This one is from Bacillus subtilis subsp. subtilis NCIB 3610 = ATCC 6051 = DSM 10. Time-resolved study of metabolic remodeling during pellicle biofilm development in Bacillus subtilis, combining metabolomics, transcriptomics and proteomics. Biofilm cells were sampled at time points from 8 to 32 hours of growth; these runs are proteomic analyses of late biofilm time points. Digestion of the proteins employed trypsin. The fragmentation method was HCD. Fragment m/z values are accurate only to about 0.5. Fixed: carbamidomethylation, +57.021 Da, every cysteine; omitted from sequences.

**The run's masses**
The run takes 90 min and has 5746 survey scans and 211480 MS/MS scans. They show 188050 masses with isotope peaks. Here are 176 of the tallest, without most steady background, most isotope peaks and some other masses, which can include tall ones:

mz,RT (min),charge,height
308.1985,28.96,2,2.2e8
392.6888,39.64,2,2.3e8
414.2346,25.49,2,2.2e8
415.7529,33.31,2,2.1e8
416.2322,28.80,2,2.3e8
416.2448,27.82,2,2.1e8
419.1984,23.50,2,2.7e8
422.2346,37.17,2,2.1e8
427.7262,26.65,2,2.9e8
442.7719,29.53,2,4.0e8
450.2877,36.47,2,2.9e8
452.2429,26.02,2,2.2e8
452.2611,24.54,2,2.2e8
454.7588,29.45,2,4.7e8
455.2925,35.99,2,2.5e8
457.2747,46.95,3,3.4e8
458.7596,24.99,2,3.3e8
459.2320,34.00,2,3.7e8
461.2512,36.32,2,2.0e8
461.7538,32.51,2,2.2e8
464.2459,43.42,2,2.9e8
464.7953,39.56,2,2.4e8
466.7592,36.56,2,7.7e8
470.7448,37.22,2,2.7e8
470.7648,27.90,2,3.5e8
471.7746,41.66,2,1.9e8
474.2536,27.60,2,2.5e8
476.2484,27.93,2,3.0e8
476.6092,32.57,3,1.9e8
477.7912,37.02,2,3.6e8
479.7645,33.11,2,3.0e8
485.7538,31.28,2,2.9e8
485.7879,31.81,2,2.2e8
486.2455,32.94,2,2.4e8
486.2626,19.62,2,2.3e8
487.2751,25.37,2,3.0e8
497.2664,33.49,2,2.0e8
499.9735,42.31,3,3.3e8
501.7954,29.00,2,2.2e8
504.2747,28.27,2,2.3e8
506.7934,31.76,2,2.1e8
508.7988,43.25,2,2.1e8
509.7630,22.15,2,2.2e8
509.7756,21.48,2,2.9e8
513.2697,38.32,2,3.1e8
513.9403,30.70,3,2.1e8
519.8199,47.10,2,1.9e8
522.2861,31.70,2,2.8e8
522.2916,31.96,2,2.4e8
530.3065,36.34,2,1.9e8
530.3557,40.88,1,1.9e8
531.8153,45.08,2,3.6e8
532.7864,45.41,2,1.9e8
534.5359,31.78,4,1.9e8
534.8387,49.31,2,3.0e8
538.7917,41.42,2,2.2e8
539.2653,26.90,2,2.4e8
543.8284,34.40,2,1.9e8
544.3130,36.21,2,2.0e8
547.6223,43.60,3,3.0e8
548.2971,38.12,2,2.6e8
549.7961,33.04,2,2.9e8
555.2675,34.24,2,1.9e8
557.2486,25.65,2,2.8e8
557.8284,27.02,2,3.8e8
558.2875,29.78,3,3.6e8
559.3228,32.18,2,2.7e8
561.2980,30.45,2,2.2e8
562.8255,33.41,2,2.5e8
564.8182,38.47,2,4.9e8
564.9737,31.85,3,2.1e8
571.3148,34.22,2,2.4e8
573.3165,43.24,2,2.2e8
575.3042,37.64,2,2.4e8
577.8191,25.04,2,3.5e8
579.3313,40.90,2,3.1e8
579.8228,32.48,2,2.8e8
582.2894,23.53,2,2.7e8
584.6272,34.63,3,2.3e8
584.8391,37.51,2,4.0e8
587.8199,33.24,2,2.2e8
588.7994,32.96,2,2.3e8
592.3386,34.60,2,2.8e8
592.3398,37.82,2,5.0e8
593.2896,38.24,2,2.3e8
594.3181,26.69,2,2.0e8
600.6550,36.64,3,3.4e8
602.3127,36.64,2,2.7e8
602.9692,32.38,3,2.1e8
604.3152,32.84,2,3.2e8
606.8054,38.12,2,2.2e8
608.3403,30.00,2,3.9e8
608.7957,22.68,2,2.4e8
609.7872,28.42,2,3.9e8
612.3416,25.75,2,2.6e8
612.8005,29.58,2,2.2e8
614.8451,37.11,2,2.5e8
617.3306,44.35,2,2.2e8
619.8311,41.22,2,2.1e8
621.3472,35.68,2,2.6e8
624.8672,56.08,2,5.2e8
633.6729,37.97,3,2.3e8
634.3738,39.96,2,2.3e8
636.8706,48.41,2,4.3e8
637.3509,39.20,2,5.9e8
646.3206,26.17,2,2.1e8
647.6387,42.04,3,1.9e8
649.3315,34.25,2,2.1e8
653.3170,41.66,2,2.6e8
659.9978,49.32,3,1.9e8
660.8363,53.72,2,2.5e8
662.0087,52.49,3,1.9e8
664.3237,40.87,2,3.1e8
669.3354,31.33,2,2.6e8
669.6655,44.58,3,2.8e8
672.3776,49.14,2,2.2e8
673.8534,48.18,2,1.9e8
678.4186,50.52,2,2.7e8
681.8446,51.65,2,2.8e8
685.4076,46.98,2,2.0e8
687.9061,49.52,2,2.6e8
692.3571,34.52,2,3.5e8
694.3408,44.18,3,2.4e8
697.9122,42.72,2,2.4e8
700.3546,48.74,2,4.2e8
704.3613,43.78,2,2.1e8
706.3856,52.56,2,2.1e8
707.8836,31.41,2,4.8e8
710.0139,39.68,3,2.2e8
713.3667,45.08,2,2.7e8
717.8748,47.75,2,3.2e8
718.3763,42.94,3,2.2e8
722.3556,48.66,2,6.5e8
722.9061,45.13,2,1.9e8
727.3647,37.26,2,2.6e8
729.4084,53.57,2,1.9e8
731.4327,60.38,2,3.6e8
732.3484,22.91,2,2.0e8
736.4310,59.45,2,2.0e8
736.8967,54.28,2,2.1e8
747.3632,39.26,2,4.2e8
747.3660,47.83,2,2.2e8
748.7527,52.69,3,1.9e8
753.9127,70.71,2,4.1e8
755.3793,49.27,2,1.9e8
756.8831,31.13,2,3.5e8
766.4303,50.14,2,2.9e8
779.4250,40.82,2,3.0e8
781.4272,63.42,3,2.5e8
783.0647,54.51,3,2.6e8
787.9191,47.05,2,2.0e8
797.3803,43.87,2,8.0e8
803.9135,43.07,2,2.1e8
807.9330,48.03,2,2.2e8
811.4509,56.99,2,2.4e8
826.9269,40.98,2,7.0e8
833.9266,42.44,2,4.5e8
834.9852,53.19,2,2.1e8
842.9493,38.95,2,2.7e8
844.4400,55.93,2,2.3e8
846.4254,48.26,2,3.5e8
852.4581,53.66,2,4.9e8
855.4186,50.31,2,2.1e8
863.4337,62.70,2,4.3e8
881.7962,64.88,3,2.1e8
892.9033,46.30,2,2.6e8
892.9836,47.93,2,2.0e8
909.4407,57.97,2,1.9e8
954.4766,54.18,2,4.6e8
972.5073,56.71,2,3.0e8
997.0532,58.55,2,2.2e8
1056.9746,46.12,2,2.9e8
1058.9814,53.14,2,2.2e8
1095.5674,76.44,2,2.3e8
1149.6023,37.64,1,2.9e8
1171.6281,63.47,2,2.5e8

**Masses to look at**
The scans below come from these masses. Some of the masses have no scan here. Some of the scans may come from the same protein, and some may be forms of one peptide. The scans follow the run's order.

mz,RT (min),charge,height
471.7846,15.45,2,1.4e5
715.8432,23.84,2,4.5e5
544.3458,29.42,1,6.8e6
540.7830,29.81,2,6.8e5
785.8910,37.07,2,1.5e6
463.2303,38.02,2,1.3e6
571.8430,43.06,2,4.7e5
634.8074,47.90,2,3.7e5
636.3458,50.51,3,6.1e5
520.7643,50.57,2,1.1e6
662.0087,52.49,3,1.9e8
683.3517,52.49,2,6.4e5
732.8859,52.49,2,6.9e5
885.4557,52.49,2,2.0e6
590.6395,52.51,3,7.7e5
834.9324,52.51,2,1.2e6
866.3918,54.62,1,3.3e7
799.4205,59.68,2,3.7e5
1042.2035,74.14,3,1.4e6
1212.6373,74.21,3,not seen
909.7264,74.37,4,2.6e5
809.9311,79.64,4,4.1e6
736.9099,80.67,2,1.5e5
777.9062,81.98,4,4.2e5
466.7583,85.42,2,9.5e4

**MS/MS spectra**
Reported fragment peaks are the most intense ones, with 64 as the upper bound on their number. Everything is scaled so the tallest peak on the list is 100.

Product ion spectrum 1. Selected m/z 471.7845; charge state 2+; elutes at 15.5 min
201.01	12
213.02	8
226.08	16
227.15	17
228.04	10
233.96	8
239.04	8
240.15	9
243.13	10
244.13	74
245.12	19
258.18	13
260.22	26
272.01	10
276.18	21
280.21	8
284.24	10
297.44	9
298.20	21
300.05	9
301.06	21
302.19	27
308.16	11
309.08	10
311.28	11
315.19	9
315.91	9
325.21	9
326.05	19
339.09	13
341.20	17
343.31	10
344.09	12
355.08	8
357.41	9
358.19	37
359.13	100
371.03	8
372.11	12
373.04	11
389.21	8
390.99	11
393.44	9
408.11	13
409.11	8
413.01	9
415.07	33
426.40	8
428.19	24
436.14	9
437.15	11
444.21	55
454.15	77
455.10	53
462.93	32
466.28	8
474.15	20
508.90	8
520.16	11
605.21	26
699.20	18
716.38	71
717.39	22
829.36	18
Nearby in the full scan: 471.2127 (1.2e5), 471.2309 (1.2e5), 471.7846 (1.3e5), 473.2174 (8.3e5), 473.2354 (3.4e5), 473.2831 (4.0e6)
Fragment matches: 244.13 is y2 +PK | 474.15 is y4 +TE | 716.38 is y6 +NK | 359.13 is y6++ | 829.36 is y7 +I | 415.07 is y7++ | 227.15 is b2 +II | 341.20 is b3 +N | 226.08 is y2-H2O | 355.08 is y3-H2O | 462.93 is precursor-H2O++ | 717.39 is y6 iso1
Interpretation: IINKTEPK [0.85]
From: Glycerol-3-phosphate acyltransferase (plsY, Q45064)

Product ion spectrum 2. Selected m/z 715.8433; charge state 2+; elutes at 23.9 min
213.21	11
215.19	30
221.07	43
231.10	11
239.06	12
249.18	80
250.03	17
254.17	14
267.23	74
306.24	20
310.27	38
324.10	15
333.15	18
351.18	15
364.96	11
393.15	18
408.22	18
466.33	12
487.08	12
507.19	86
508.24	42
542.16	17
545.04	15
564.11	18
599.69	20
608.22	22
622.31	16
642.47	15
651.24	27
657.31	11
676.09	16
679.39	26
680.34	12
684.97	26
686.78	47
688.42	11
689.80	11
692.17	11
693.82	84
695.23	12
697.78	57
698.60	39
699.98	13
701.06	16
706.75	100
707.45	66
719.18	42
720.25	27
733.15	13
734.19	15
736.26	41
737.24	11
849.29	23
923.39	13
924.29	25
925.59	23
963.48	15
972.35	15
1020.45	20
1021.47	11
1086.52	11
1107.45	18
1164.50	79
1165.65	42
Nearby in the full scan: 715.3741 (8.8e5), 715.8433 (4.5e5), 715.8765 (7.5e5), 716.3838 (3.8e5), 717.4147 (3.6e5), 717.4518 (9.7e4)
Fragment matches: 393.15 is y3 +AFR | 507.19 is y4 +N | 608.22 is y5 +T | 679.39 is y6 +A | 736.26 is y7 +G | 849.29 is y8 +L | 963.48 is y9 +N | 1020.45 is y10 +G | 1107.45 is y11 +S | 1164.50 is y12 +G | 651.24 is y13++ +H | 267.23 is b2 +EH | 324.10 is b3 +G | 695.23 is b7 | 924.29 is b10 +GAT | 564.11 is b6-H2O | 734.19 is b8-H2O | 239.06 is a2 | 706.75 is precursor-H2O++ | 680.34 is y6 iso1 | 737.24 is y7 iso1 | 1021.47 is y10 iso1 | 1165.65 is y12 iso1
Interpretation: EHGSGNLGATNAFR [0.99]
From: Glycerol-3-phosphate acyltransferase (plsY, Q45064)

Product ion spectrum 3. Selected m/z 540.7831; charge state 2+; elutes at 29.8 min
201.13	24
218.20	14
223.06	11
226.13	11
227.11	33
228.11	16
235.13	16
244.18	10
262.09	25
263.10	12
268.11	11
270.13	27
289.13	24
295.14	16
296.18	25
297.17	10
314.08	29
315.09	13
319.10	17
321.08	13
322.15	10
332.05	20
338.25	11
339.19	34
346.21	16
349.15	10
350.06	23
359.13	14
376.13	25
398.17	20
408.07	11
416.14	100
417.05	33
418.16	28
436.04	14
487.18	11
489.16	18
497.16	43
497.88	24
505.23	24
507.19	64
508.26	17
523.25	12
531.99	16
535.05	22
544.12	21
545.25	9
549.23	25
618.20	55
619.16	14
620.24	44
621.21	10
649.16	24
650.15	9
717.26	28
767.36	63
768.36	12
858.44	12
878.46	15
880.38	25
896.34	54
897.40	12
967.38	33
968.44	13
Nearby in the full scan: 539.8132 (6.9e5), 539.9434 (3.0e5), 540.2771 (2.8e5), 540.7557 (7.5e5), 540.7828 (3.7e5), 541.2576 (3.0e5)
Fragment matches: 262.09 is y2 +DK | 376.13 is y3 +N | 505.23 is y4 +E | 618.20 is y5 +L | 717.26 is y6 +V | 880.38 is y7 +Y | 967.38 is y8 +S | 201.13 is b2 +IS | 487.18 is y4-H2O | 346.21 is b3-H2O | 359.13 is y3-NH3 or y6++ | 531.99 is precursor-H2O++ | 619.16 is y5 iso1 | 968.44 is y8 iso1
Interpretation: ISYVLENDK [0.99]
From: Teichoic acids export ATP-binding protein TagH (tagH, P42954)

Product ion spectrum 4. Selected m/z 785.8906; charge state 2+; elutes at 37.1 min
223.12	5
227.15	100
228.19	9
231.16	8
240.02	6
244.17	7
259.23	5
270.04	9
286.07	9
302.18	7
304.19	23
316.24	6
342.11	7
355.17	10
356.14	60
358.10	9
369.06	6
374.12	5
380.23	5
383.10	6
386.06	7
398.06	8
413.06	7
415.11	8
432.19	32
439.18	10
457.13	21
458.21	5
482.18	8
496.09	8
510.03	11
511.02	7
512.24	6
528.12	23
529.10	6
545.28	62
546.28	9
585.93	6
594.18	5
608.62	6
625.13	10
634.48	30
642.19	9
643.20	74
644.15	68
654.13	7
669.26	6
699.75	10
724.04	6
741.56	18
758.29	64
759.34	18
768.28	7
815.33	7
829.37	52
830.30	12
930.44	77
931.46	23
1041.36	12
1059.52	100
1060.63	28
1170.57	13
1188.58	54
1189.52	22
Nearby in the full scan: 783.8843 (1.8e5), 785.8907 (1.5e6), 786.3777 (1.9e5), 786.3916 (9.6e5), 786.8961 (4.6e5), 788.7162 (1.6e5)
Fragment matches: 304.19 is y2 +ER | 432.19 is y3 +Q | 545.28 is y4 +L | 758.29 is y6 +NV | 829.37 is y7 +A | 930.44 is y8 +T | 1059.52 is y9 +E | 1188.58 is y10 +E | 643.20 is y11++ +P | 699.75 is y12++ +I | 286.07 is b3 +GDI | 383.10 is b4 +P | 512.24 is b5 +E | 1170.57 is y10-H2O | 355.17 is a4 | 546.28 is y4 iso1 | 759.34 is y6 iso1 | 830.30 is y7 iso1 | 931.46 is y8 iso1 | 1060.63 is y9 iso1 | 1189.52 is y10 iso1
Interpretation: GDIPEETANVLQER [0.99]
From: Sodium, potassium, lithium and rubidium/H(+) antiporter (nhaK, O32212)

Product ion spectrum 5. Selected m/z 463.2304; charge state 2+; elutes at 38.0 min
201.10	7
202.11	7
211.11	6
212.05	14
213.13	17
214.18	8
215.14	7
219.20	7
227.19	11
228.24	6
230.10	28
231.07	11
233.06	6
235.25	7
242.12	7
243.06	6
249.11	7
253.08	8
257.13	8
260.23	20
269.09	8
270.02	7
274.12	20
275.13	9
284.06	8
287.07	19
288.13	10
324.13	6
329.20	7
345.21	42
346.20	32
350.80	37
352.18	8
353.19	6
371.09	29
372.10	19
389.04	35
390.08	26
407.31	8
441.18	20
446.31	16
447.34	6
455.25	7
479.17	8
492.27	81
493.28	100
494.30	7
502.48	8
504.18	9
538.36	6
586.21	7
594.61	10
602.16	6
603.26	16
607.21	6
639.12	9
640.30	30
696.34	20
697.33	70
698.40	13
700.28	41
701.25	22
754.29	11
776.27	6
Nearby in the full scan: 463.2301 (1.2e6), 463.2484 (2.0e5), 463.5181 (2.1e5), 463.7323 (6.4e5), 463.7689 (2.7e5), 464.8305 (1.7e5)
Fragment matches: 274.12 is y2 +VR | 345.21 is y3 +A | 492.27 is y4 +F | 696.34 is y6 +GF | 230.10 is b2 +DN | 287.07 is b3 +G | 257.13 is y2-NH3 | 212.05 is b2-H2O | 213.13 is b2-NH3 | 269.09 is b3-H2O | 202.11 is a2
Interpretation: DNGFFAVR [0.99]
From: Teichoic acids export ATP-binding protein TagH (tagH, P42954)

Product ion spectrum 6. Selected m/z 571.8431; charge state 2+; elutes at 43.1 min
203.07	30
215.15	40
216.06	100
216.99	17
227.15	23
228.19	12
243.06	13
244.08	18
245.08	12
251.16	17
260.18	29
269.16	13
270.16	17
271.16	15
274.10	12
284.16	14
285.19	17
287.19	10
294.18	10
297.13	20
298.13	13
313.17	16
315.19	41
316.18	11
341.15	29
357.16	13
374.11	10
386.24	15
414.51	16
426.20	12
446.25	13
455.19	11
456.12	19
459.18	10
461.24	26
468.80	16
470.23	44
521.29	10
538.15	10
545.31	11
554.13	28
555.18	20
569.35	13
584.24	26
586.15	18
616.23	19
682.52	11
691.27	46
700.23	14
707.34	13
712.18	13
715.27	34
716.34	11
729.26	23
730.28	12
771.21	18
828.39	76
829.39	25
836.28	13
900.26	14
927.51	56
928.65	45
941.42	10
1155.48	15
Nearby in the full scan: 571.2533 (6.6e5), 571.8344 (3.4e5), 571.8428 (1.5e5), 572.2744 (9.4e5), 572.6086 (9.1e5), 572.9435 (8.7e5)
Fragment matches: 260.18 is y2 +LK | 545.31 is y5 +GDI | 616.23 is y6 +A | 729.26 is y7 +I | 828.39 is y8 +V | 927.51 is y9 +V | 216.06 is b3 +AGS | 315.19 is b4 +V | 243.06 is y2-NH3 | 470.23 is y4-H2O | 297.13 is b4-H2O | 287.19 is a4 | 386.24 is a5 | 730.28 is y7 iso1 | 829.39 is y8 iso1
Interpretation: AGSVVIAGDILK [0.99]
From: Glycerol-3-phosphate acyltransferase (plsY, Q45064)

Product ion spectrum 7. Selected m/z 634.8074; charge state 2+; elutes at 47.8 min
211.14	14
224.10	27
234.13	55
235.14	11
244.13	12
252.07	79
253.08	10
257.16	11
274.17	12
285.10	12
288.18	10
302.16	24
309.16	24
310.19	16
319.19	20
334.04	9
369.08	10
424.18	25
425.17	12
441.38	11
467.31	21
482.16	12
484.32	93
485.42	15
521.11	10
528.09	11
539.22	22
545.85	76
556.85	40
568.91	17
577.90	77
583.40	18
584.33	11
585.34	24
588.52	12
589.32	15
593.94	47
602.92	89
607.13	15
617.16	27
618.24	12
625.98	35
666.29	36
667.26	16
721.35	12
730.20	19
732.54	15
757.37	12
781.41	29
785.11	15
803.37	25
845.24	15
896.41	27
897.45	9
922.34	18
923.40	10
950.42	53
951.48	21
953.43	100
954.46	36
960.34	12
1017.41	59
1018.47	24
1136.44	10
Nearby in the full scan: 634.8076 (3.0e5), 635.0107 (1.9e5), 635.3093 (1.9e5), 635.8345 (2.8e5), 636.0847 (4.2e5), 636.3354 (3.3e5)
Fragment matches: 274.17 is y2 +VR | 484.32 is y4 +PL | 583.40 is y5 +V | 1017.41 is y9 | 577.90 is y10++ +H | 252.07 is b3 +GGH | 309.16 is b4 +G | 424.18 is b5 +D | 539.22 is b6 +D | 257.16 is y2-NH3 | 467.31 is y4-NH3 | 234.13 is b3-H2O | 521.11 is b6-H2O | 224.10 is a3 | 625.98 is precursor-H2O++ | 485.42 is y4 iso1 | 1018.47 is y9 iso1
Interpretation: GGHGDDM(ox)VPLVR [0.99]
From: Malate dehydrogenase (mdh, P49814)

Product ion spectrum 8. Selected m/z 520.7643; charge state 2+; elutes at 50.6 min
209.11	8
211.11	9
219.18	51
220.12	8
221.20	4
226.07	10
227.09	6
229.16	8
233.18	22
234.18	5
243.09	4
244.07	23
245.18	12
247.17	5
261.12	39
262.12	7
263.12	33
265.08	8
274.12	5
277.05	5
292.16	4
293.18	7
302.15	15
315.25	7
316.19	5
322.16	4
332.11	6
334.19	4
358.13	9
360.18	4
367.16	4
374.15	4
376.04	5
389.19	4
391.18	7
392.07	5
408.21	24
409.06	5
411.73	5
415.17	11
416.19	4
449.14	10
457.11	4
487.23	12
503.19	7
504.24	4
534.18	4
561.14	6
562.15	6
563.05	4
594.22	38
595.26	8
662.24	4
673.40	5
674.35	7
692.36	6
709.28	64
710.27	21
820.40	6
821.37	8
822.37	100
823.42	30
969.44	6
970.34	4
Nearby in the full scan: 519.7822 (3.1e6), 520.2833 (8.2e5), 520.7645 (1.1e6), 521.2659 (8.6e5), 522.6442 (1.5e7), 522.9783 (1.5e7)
Fragment matches: 261.12 is y2 +NK | 408.21 is y3 +F | 594.22 is y4 +W | 709.28 is y5 +D | 822.37 is y6 +I | 411.73 is y6++ | 969.44 is y7 +F | 219.18 is b2 +AF | 332.11 is b3 +I | 243.09 is y2-H2O | 244.07 is y2-NH3 | 391.18 is y3-NH3 | 692.36 is y5-NH3 | 409.06 is y3 iso1 | 595.26 is y4 iso1 | 710.27 is y5 iso1 | 823.42 is y6 iso1 | 970.34 is y7 iso1
Interpretation: AFIDWFNK [0.99]
From: Teichoic acids export ATP-binding protein TagH (tagH, P42954)

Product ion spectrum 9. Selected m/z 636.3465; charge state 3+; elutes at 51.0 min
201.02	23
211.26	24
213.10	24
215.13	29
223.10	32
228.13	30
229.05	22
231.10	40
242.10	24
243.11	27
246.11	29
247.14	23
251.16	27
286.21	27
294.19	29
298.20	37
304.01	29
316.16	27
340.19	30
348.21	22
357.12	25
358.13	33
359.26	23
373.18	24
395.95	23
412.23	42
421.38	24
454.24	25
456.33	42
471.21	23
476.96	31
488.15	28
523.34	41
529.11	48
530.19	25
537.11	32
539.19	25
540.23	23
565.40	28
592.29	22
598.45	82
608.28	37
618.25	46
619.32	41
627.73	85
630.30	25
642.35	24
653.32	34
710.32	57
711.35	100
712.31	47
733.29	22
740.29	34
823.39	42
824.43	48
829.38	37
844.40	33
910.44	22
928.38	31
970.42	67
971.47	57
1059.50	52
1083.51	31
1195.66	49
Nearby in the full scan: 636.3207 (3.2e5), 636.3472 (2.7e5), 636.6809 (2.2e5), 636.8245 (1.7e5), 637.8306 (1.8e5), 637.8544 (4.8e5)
Fragment matches: 304.01 is y2 +ER | 529.11 is y4 +PK | 642.35 is y5 +I | 1195.66 is y10 | 598.45 is y10++ | 829.38 is y15++ | 251.16 is b2 +YS | 286.21 is y2-H2O | 223.10 is a2 | 630.30 is precursor-H2O+++
Interpretation: YSYAGGIPLETLIPKER [0.40]
From: Malate dehydrogenase (mdh, P49814), if the peptide is right

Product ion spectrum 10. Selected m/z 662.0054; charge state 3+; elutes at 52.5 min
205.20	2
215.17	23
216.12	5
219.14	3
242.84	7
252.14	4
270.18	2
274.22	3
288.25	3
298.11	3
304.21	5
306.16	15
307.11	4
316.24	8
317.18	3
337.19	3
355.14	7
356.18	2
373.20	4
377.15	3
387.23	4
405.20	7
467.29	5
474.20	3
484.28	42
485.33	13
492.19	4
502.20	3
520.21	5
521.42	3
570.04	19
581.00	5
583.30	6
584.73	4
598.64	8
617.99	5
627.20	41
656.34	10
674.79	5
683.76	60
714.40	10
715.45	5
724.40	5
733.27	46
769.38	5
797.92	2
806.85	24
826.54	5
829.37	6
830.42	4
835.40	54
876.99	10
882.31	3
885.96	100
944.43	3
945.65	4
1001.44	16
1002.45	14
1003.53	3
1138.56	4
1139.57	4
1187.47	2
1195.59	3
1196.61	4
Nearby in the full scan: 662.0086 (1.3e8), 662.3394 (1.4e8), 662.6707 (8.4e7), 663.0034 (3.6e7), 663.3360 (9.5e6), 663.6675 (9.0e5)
Against scan 7, the neutral mass is about 715.39 Da heavier. Shared peaks include that scan's y2, y4 and y5.
Fragment matches: 274.22 is y2 +VR | 387.23 is y3 +L | 484.28 is y4 +P | 583.30 is y5 +V | 714.40 is y6 +M | 829.37 is y7 +D | 944.43 is y8 +D | 1001.44 is y9 +G | 1138.56 is y10 +H | 570.04 is y10++ | 1195.59 is y11 +G | 598.64 is y11++ | 627.20 is y12++ +G | 683.76 is y13++ +L | 733.27 is y14++ +V | 806.85 is y15++ +F | 835.40 is y16++ +G | 215.17 is b2 +DV | 316.24 is b3 +T | 373.20 is b4 +G | 520.21 is b5 +F | 467.29 is y4-NH3 | 298.11 is b3-H2O | 355.14 is b4-H2O | 502.20 is b5-H2O | 656.34 is precursor-H2O+++ | 356.18 is b4-H2O iso1 | 485.33 is y4 iso1 | 715.45 is y6 iso1 | 830.42 is y7 iso1
Interpretation: DVTGFVLGGHGDDMVPLVR [0.99]
From: Malate dehydrogenase (mdh, P49814)

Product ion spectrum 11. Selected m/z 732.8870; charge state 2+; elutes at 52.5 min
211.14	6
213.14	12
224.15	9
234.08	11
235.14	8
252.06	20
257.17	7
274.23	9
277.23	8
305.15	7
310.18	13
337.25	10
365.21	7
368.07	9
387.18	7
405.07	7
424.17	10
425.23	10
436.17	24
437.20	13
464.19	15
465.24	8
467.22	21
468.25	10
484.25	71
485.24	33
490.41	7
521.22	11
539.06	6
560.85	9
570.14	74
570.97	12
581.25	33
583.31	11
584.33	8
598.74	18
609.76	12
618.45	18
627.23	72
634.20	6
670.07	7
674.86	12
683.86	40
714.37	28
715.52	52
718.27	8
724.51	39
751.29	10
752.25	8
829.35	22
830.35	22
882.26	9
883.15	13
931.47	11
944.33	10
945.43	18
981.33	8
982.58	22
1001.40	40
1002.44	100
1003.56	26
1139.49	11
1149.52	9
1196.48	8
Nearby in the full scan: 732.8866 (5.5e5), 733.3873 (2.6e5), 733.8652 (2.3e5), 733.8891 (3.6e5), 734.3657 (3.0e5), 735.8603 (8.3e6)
Relative to scan 10, this peptide measures about 519.23 Da lighter. The two peak together, so the shorter may have broken off the longer in the ion source. Recurring here: that scan's y4, y5, y6, y7, y8, y9, y10++ and y12++.
Fragment matches: 274.23 is y2 +VR | 387.18 is y3 +L | 484.25 is y4 +P | 583.31 is y5 +V | 714.37 is y6 +M | 829.35 is y7 +D | 944.33 is y8 +D | 1001.40 is y9 +G | 570.14 is y10++ +H | 627.23 is y12++ +GG | 213.14 is b2 +VL | 464.19 is b5 +GGH | 521.22 is b6 +G | 751.29 is b8 +DD | 882.26 is b9 +M | 981.33 is b10 +V | 257.17 is y2-NH3 | 467.22 is y4-NH3 | 252.06 is b3-H2O | 436.17 is a5
Interpretation: VLGGHGDDMVPLVR [0.99]
From: Malate dehydrogenase (mdh, P49814)

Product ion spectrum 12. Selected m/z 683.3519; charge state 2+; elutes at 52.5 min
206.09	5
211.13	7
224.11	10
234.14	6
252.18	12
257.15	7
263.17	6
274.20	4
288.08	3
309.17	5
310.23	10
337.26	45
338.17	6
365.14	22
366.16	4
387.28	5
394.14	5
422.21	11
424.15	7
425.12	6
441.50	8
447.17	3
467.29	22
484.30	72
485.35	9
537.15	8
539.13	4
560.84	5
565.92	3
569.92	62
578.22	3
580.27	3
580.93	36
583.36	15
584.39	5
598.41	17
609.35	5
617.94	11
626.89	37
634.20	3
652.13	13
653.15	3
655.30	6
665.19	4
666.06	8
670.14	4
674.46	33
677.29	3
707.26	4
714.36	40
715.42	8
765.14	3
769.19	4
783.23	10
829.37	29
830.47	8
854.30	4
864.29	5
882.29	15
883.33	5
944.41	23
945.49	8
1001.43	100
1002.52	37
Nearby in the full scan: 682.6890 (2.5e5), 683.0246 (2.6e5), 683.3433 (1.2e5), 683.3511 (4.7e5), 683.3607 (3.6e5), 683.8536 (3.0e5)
Compared with scan 11, the neutral mass is about 99.07 Da lighter. The two peak together, so the shorter may have broken off the longer in the ion source. Recurring here: scan 11's y4, y5, y6, y7, y8, y9, y10++ and y12++. Shifted by that mass: that scan's b5 to 365.14 (b4 here), b6 to 422.21 (b5 here), b8 to 652.13 (b7 here), b9 to 783.23 (b8 here), b10 to 882.29 (b9 here).
Fragment matches: 274.20 is y2 +VR | 387.28 is y3 +L | 484.30 is y4 +P | 583.36 is y5 +V | 714.36 is y6 +M | 829.37 is y7 +D | 944.41 is y8 +D | 1001.43 is y9 +G | 569.92 is y10++ +H | 598.41 is y11++ +G | 626.89 is y12++ +G | 365.14 is b4 | 422.21 is b5 +G | 537.15 is b6 +D | 652.13 is b7 +D | 783.23 is b8 +M | 882.29 is b9 +V | 257.15 is y2-NH3 | 467.29 is y4-NH3 | 617.94 is y12-H2O++ | 634.20 is b7-H2O | 765.14 is b8-H2O | 864.29 is b9-H2O | 394.14 is a5 | 854.30 is a9 | 674.46 is precursor-H2O++ | 366.16 is b4 iso1 | 485.35 is y4 iso1 | 584.39 is y5 iso1 | 653.15 is b7 iso1 | 715.42 is y6 iso1 | 830.47 is y7 iso1 | 883.33 is b9 iso1 | 945.49 is y8 iso1 | 1002.52 is y9 iso1
Interpretation: LGGHGDDMVPLVR [0.99]
From: Malate dehydrogenase (mdh, P49814)

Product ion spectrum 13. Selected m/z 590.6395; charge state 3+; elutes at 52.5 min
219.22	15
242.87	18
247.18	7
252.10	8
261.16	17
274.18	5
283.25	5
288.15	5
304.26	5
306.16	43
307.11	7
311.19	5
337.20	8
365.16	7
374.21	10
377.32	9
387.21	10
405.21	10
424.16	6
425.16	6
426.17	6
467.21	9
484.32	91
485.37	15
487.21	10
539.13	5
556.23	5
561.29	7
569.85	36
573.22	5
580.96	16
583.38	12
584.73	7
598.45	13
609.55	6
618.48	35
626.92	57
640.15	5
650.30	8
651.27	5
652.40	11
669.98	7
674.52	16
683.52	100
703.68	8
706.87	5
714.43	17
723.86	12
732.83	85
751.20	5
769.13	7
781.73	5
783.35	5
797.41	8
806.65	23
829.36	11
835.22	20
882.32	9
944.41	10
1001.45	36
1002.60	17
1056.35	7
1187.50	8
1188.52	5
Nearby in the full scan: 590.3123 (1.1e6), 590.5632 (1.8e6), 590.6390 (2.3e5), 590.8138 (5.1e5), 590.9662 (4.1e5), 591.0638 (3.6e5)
Against scan 10, the neutral mass is about 214.10 Da lighter. The two peak together, so the shorter may have broken off the longer in the ion source. The peaks in common include scan 10's y9, y10++, y11++, y12++, y13++, y14++, y15++ and y16++. Moved by the same mass: that scan's b5 to 306.16 (b3 here).
Fragment matches: 274.18 is y2 +VR | 387.21 is y3 +L | 484.32 is y4 +P | 242.87 is y4++ | 583.38 is y5 +V | 714.43 is y6 +M | 829.36 is y7 +D | 944.41 is y8 +D | 1001.45 is y9 +G | 569.85 is y10++ +H | 598.45 is y11++ +G | 626.92 is y12++ +G | 683.52 is y13++ +L | 732.83 is y14++ +V | 806.65 is y15++ +F | 835.22 is y16++ +G | 306.16 is b3 +TGF | 405.21 is b4 +V | 1056.35 is b11 | 1187.50 is b12 +M | 467.21 is y4-NH3 | 674.52 is y13-H2O++ | 723.86 is y14-H2O++ | 797.41 is y15-H2O++ | 485.37 is y4 iso1 | 1002.60 is y9 iso1 | 1188.52 is b12 iso1
Interpretation: TGFVLGGHGDDMVPLVR [0.99]
From: Malate dehydrogenase (mdh, P49814)

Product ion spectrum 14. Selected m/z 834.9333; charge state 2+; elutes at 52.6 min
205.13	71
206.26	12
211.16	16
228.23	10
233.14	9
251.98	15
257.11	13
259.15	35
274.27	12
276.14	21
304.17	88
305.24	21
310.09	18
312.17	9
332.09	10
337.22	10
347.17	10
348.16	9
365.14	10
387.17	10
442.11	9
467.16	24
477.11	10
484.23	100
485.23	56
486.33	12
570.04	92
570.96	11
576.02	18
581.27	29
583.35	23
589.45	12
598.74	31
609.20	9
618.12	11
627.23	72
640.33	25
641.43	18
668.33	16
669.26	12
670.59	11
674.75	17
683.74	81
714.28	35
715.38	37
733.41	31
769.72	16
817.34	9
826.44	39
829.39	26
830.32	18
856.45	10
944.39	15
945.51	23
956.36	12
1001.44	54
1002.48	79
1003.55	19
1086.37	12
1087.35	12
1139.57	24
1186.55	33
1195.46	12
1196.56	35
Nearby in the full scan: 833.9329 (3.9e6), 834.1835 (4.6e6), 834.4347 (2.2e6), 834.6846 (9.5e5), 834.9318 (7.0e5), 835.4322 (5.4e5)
Relative to scan 13, this peptide measures about 101.04 Da lighter. The two peak together, so the shorter may have broken off the longer in the ion source. The peaks in common include scan 13's y6, y7, y8, y9, y10++, y11++, y12++ and y13++. Shifted by that mass: scan 13's b3 to 205.13 (b2 here), b4 to 304.17 (b3 here), b12 to 1086.37 (b11 here).
Fragment matches: 274.27 is y2 +VR | 387.17 is y3 +L | 484.23 is y4 +P | 583.35 is y5 +V | 714.28 is y6 +M | 829.39 is y7 +D | 944.39 is y8 +D | 1001.44 is y9 +G | 570.04 is y10++ +H | 1195.46 is y11 +G | 598.74 is y11++ | 627.23 is y12++ +G | 683.74 is y13++ +L | 205.13 is b2 +GF | 304.17 is b3 +V | 668.33 is b7 | 1086.37 is b11 | 257.11 is y2-NH3 | 276.14 is a3 | 640.33 is a7
Interpretation: GFVLGGHGDDMVPLVR [0.99]
From: Malate dehydrogenase (mdh, P49814)

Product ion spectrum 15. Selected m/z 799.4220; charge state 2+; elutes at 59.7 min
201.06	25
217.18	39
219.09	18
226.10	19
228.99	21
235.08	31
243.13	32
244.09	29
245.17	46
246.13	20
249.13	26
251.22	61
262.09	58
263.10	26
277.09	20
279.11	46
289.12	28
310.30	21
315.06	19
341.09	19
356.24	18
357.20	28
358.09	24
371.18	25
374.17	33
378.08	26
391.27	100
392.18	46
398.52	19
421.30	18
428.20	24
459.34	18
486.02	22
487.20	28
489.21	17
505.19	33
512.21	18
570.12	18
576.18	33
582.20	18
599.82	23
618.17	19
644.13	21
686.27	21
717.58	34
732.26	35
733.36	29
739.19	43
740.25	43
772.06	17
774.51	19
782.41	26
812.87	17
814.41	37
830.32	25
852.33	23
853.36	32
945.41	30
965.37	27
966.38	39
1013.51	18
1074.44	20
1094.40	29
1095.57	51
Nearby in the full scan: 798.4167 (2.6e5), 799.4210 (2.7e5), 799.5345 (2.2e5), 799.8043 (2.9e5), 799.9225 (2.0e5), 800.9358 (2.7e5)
Fragment matches: 505.19 is y4 | 576.18 is y5 +A | 739.19 is y6 +Y | 852.33 is y7 +L | 965.37 is y8 +I | 1094.40 is y9 +E | 262.09 is b2 +FN | 277.09 is y2-NH3 | 486.02 is b4-H2O | 374.17 is b3-NH3 or y3-NH3 | 391.27 is y3 or b3 | 487.20 is b4-NH3 or y4-H2O
Interpretation: FNELEILYANPFK [0.99]
From: Sodium, potassium, lithium and rubidium/H(+) antiporter (nhaK, O32212)

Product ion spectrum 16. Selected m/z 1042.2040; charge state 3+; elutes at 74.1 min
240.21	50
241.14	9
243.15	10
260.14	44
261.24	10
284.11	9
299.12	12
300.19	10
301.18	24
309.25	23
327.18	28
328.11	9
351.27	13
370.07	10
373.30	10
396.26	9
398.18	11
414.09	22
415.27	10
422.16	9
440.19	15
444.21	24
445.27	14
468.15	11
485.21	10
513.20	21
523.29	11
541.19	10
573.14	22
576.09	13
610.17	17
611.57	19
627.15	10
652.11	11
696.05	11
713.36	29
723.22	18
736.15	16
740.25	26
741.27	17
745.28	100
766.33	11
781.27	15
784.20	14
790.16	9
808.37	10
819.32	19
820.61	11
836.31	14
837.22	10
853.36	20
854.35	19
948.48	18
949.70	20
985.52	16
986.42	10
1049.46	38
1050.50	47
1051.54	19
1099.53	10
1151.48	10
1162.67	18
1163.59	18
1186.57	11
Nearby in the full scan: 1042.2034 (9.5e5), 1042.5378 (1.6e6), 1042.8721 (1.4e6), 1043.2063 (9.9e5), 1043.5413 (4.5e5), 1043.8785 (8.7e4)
Fragment matches: 260.14 is y2 +LK | 373.30 is y3 +I | 444.21 is y4 +A | 573.14 is y5 +E | 819.32 is y7 +M(ox)V | 948.48 is y8 +E | 1049.46 is y9 +T | 1162.67 is y10 +L | 745.28 is y14++ | 414.09 is b5 | 513.20 is b6 +V | 627.15 is b7 +N | 740.25 is b8 +L | 853.36 is b9 +L | 610.17 is b7-NH3 | 836.31 is b9-NH3 | 1151.48 is b13-NH3 | 485.21 is a6
Interpretation: GGGEIVNLLGNGSAYYAPAASLTEM(ox)VEAILK [0.99]
From: Malate dehydrogenase (mdh, P49814)

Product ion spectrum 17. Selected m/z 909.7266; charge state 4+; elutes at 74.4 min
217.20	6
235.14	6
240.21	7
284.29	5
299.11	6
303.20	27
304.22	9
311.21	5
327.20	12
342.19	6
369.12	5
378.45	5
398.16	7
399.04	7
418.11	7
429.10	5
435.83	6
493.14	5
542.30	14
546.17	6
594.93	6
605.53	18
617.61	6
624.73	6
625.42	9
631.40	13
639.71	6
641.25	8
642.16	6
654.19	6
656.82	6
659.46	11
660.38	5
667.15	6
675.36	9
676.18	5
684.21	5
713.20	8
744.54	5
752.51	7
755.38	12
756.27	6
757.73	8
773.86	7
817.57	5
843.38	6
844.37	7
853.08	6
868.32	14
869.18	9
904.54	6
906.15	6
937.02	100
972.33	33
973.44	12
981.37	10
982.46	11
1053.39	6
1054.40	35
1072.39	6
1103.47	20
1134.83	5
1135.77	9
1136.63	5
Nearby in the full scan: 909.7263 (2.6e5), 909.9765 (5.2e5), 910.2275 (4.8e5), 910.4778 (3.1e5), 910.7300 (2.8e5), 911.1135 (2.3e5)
Fragment matches: 303.20 is y2 +QR | 418.11 is y3 +D | 546.17 is y4 +K | 659.46 is y5 +L | 843.38 is y7 +AI | 429.10 is b5 | 542.30 is b6 +I | 755.38 is b8 +VN | 868.32 is b9 +L | 981.37 is b10 +L | 605.53 is b13++ +GNG | 1054.40 is y9-NH3 | 972.33 is y8 or y18++ | 660.38 is y5 iso1 | 756.27 is b8 iso1 | 869.18 is b9 iso1
Interpretation: KGGGEIVNLLGNGSAYYAPAASLTEMVEAILKDQR [0.98]
From: Malate dehydrogenase (mdh, P49814)

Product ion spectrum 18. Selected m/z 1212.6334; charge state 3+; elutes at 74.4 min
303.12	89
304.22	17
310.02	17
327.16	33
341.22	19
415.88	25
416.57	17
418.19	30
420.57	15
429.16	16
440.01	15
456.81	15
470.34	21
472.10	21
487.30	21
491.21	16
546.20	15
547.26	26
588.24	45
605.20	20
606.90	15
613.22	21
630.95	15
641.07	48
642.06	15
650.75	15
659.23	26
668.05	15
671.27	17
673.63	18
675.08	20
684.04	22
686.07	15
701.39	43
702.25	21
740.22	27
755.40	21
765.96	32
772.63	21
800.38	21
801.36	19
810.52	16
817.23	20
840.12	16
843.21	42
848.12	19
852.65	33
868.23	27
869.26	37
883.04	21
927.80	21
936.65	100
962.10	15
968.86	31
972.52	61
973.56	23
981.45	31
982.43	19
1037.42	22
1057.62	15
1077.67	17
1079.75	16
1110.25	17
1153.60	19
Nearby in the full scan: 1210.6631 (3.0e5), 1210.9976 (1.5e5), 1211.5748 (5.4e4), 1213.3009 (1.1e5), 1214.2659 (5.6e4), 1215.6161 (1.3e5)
Same neutral mass as scan 17, at another charge and at about the same time. Shared peaks include that scan's b9, b10, b13++, y2, y3, y4, y5 and y7.
Fragment matches: 303.12 is y2 +QR | 418.19 is y3 +D | 546.20 is y4 +K | 659.23 is y5 +L | 843.21 is y7 +AI | 972.52 is y8 +E | 852.65 is y15++ | 936.65 is y17++ +PA | 429.16 is b5 | 641.07 is b7 +IV | 868.23 is b9 +NL | 981.45 is b10 +L | 491.21 is b10++ | 605.20 is b13++ +GNG | 765.96 is b16++ +SAY | 883.04 is b18++ +YA | 755.40 is b8 or y6-NH3 | 642.06 is b7 iso1 | 973.56 is y8 iso1 | 982.43 is b10 iso1
Interpretation: KGGGEIVNLLGNGSAYYAPAASLTEMVEAILKDQR [0.99]
From: Malate dehydrogenase (mdh, P49814)

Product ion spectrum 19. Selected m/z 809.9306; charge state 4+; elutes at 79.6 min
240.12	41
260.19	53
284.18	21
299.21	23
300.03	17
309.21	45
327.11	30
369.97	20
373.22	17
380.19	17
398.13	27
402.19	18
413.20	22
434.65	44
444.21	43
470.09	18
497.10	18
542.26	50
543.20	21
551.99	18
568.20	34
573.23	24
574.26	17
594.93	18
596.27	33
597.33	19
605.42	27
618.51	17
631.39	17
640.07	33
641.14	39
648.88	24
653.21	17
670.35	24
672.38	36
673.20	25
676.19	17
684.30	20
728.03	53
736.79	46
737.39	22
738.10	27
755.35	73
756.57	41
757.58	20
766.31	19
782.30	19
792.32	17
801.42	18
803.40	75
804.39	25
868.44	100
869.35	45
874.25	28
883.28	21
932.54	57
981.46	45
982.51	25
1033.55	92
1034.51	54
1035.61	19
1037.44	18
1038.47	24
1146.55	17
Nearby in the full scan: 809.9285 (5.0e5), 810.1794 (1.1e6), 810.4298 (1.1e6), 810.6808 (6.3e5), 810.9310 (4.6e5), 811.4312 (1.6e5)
Relative to scan 17, the neutral mass is about 399.18 Da lighter. Recurring here: scan 17's b6, b8, b9, b10 and b13++. Shifted by that mass: scan 17's y5 to 260.19 (y2 here), y7 to 444.21 (y4 here).
Fragment matches: 260.19 is y2 +LK | 373.22 is y3 +I | 444.21 is y4 +A | 573.23 is y5 +E | 672.38 is y6 +V | 803.40 is y7 +M | 402.19 is y7++ | 932.54 is y8 +E | 1033.55 is y9 +T | 1146.55 is y10 +L | 542.26 is b6 | 755.35 is b8 +VN | 868.44 is b9 +L | 434.65 is b9++ | 981.46 is b10 +L | 1038.47 is b11 +G | 605.42 is b13++ +NG | 648.88 is b14++ +S | 684.30 is b15++ +A | 766.31 is b16++ +Y | 737.39 is b8-H2O | 543.20 is b6 iso1 | 804.39 is y7 iso1 | 869.35 is b9 iso1 | 982.51 is b10 iso1 | 1034.51 is y9 iso1
Interpretation: KGGGEIVNLLGNGSAYYAPAASLTEMVEAILK [0.99]
From: Malate dehydrogenase (mdh, P49814)

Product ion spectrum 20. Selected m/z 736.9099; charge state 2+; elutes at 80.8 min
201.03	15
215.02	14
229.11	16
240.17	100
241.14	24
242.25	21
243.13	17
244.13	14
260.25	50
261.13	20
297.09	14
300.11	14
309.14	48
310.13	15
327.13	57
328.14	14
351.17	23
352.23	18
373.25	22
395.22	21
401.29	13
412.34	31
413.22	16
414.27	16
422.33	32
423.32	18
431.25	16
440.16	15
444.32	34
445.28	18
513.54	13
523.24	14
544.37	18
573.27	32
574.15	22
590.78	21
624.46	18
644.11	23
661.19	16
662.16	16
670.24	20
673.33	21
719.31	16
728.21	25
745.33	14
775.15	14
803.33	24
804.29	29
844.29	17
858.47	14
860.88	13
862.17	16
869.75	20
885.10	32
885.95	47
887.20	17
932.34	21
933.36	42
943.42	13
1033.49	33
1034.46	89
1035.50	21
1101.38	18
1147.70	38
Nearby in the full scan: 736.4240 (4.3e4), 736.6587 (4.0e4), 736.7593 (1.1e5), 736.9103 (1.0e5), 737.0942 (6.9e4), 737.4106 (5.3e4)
Compared with scan 19, this peptide measures about 1763.89 Da lighter. The peaks in common include that scan's y2, y3, y4, y5, y7, y8 and y9.
Fragment matches: 260.25 is y2 +LK | 373.25 is y3 +I | 444.32 is y4 +A | 573.27 is y5 +E | 803.33 is y7 +MV | 932.34 is y8 +E | 1033.49 is y9 +T | 240.17 is b3 +PAA | 327.13 is b4 +S | 440.16 is b5 +L | 670.24 is b7 +TE | 309.14 is b4-H2O | 422.33 is b5-H2O | 523.24 is b6-H2O | 728.21 is precursor-H2O++
Interpretation: PAASLTEMVEAILK [0.99]
From: Malate dehydrogenase (mdh, P49814)

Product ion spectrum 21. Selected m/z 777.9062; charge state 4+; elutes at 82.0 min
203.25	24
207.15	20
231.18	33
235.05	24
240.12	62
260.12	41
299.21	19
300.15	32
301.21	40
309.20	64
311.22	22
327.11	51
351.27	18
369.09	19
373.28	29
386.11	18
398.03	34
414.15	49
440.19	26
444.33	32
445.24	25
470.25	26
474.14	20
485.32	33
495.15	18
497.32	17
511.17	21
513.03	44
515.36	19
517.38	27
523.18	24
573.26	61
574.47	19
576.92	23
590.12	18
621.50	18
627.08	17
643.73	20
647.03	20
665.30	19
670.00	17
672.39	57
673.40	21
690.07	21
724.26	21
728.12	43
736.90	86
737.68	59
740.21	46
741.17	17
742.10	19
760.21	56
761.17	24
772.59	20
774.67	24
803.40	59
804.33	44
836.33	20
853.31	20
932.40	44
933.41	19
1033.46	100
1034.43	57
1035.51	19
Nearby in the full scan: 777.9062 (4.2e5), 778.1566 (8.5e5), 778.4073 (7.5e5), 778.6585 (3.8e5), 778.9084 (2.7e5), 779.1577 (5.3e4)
Compared with scan 16, this peptide measures about 15.99 Da lighter. Recurring here: scan 16's b5, b8, y2, y3, y4 and y5. Moved by the same mass, divided by the ion's charge: that scan's y7 to 803.40, y8 to 932.40, y9 to 1033.46, y14++ to 736.90.
Fragment matches: 260.12 is y2 +LK | 373.28 is y3 +I | 444.33 is y4 +A | 573.26 is y5 +E | 672.39 is y6 +V | 803.40 is y7 +M | 932.40 is y8 +E | 1033.46 is y9 +T | 517.38 is y9++ | 736.90 is y14++ | 772.59 is y15++ +A | 414.15 is b5 | 740.21 is b8 +VNL | 495.15 is b6-H2O | 386.11 is a5 | 673.40 is y6 iso1 | 741.17 is b8 iso1 | 933.41 is y8 iso1 | 1034.43 is y9 iso1
Interpretation: GGGEIVNLLGNGSAYYAPAASLTEMVEAILK [0.99]
From: Malate dehydrogenase (mdh, P49814)

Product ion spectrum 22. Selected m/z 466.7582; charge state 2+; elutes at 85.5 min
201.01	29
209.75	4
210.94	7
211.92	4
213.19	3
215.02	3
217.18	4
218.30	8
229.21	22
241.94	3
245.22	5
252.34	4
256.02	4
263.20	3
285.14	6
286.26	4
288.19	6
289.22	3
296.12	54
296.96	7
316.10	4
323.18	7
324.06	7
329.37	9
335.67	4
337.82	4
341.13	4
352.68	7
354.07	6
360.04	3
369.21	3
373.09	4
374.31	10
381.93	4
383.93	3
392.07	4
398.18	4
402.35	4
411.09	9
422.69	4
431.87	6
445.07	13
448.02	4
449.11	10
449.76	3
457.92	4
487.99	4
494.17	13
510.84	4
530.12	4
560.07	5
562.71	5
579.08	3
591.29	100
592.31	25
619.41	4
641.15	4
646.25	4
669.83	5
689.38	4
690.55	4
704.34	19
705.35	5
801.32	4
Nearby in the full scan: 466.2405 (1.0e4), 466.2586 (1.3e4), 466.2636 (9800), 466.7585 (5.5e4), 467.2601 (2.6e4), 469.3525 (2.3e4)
Fragment matches: no ion series assigned
Interpretation: no reliable match

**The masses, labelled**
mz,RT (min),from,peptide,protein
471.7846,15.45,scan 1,IINKTEPK,plsY
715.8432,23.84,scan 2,EHGSGNLGATNAFR,plsY
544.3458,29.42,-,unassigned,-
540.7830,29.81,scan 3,ISYVLENDK,tagH
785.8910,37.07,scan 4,GDIPEETANVLQER,nhaK
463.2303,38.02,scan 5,DNGFFAVR,tagH
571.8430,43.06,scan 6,AGSVVIAGDILK,plsY
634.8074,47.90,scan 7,GGHGDDM(ox)VPLVR,mdh
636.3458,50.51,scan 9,YSYAGGIPLETLIPKER (only a guess),"mdh, if the peptide is right"
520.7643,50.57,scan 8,AFIDWFNK,tagH
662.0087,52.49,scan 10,DVTGFVLGGHGDDMVPLVR,mdh
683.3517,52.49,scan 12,LGGHGDDMVPLVR,mdh
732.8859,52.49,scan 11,VLGGHGDDMVPLVR,mdh
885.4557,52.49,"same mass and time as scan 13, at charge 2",TGFVLGGHGDDMVPLVR,mdh
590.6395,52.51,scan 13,TGFVLGGHGDDMVPLVR,mdh
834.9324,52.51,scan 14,GFVLGGHGDDMVPLVR,mdh
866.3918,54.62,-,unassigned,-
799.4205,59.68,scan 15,FNELEILYANPFK,nhaK
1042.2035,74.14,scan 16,GGGEIVNLLGNGSAYYAPAASLTEM(ox)VEAILK,mdh
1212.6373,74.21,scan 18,KGGGEIVNLLGNGSAYYAPAASLTEMVEAILKDQR,mdh
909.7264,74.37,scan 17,KGGGEIVNLLGNGSAYYAPAASLTEMVEAILKDQR,mdh
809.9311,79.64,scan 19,KGGGEIVNLLGNGSAYYAPAASLTEMVEAILK,mdh
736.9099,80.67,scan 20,PAASLTEMVEAILK,mdh
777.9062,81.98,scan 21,GGGEIVNLLGNGSAYYAPAASLTEMVEAILK,mdh
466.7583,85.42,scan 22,unassigned,-

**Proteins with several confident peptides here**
- Scans 1, 2 and 6: 3 peptides of Glycerol-3-phosphate acyltransferase (plsY, Q45064). These scans cover residues 33-46, 52-63 and 182-189 of its 193 residues.
- Scans 3, 5 and 8: 3 peptides of Teichoic acids export ATP-binding protein TagH (tagH, P42954). These scans cover residues 33-40, 235-242 and 463-471 of its 527 residues.
- Scans 4 and 15: 2 peptides of Sodium, potassium, lithium and rubidium/H(+) antiporter (nhaK, O32212). These scans cover residues 504-530 of its 670 residues.
- Scans 7, 10, 11, 12, 13, 14, 16, 17, 18, 19, 20 and 21: 10 peptides of Malate dehydrogenase (mdh, P49814). These scans cover residues 171-189 and 216-250 of its 312 residues. Scan 9 may belong here too.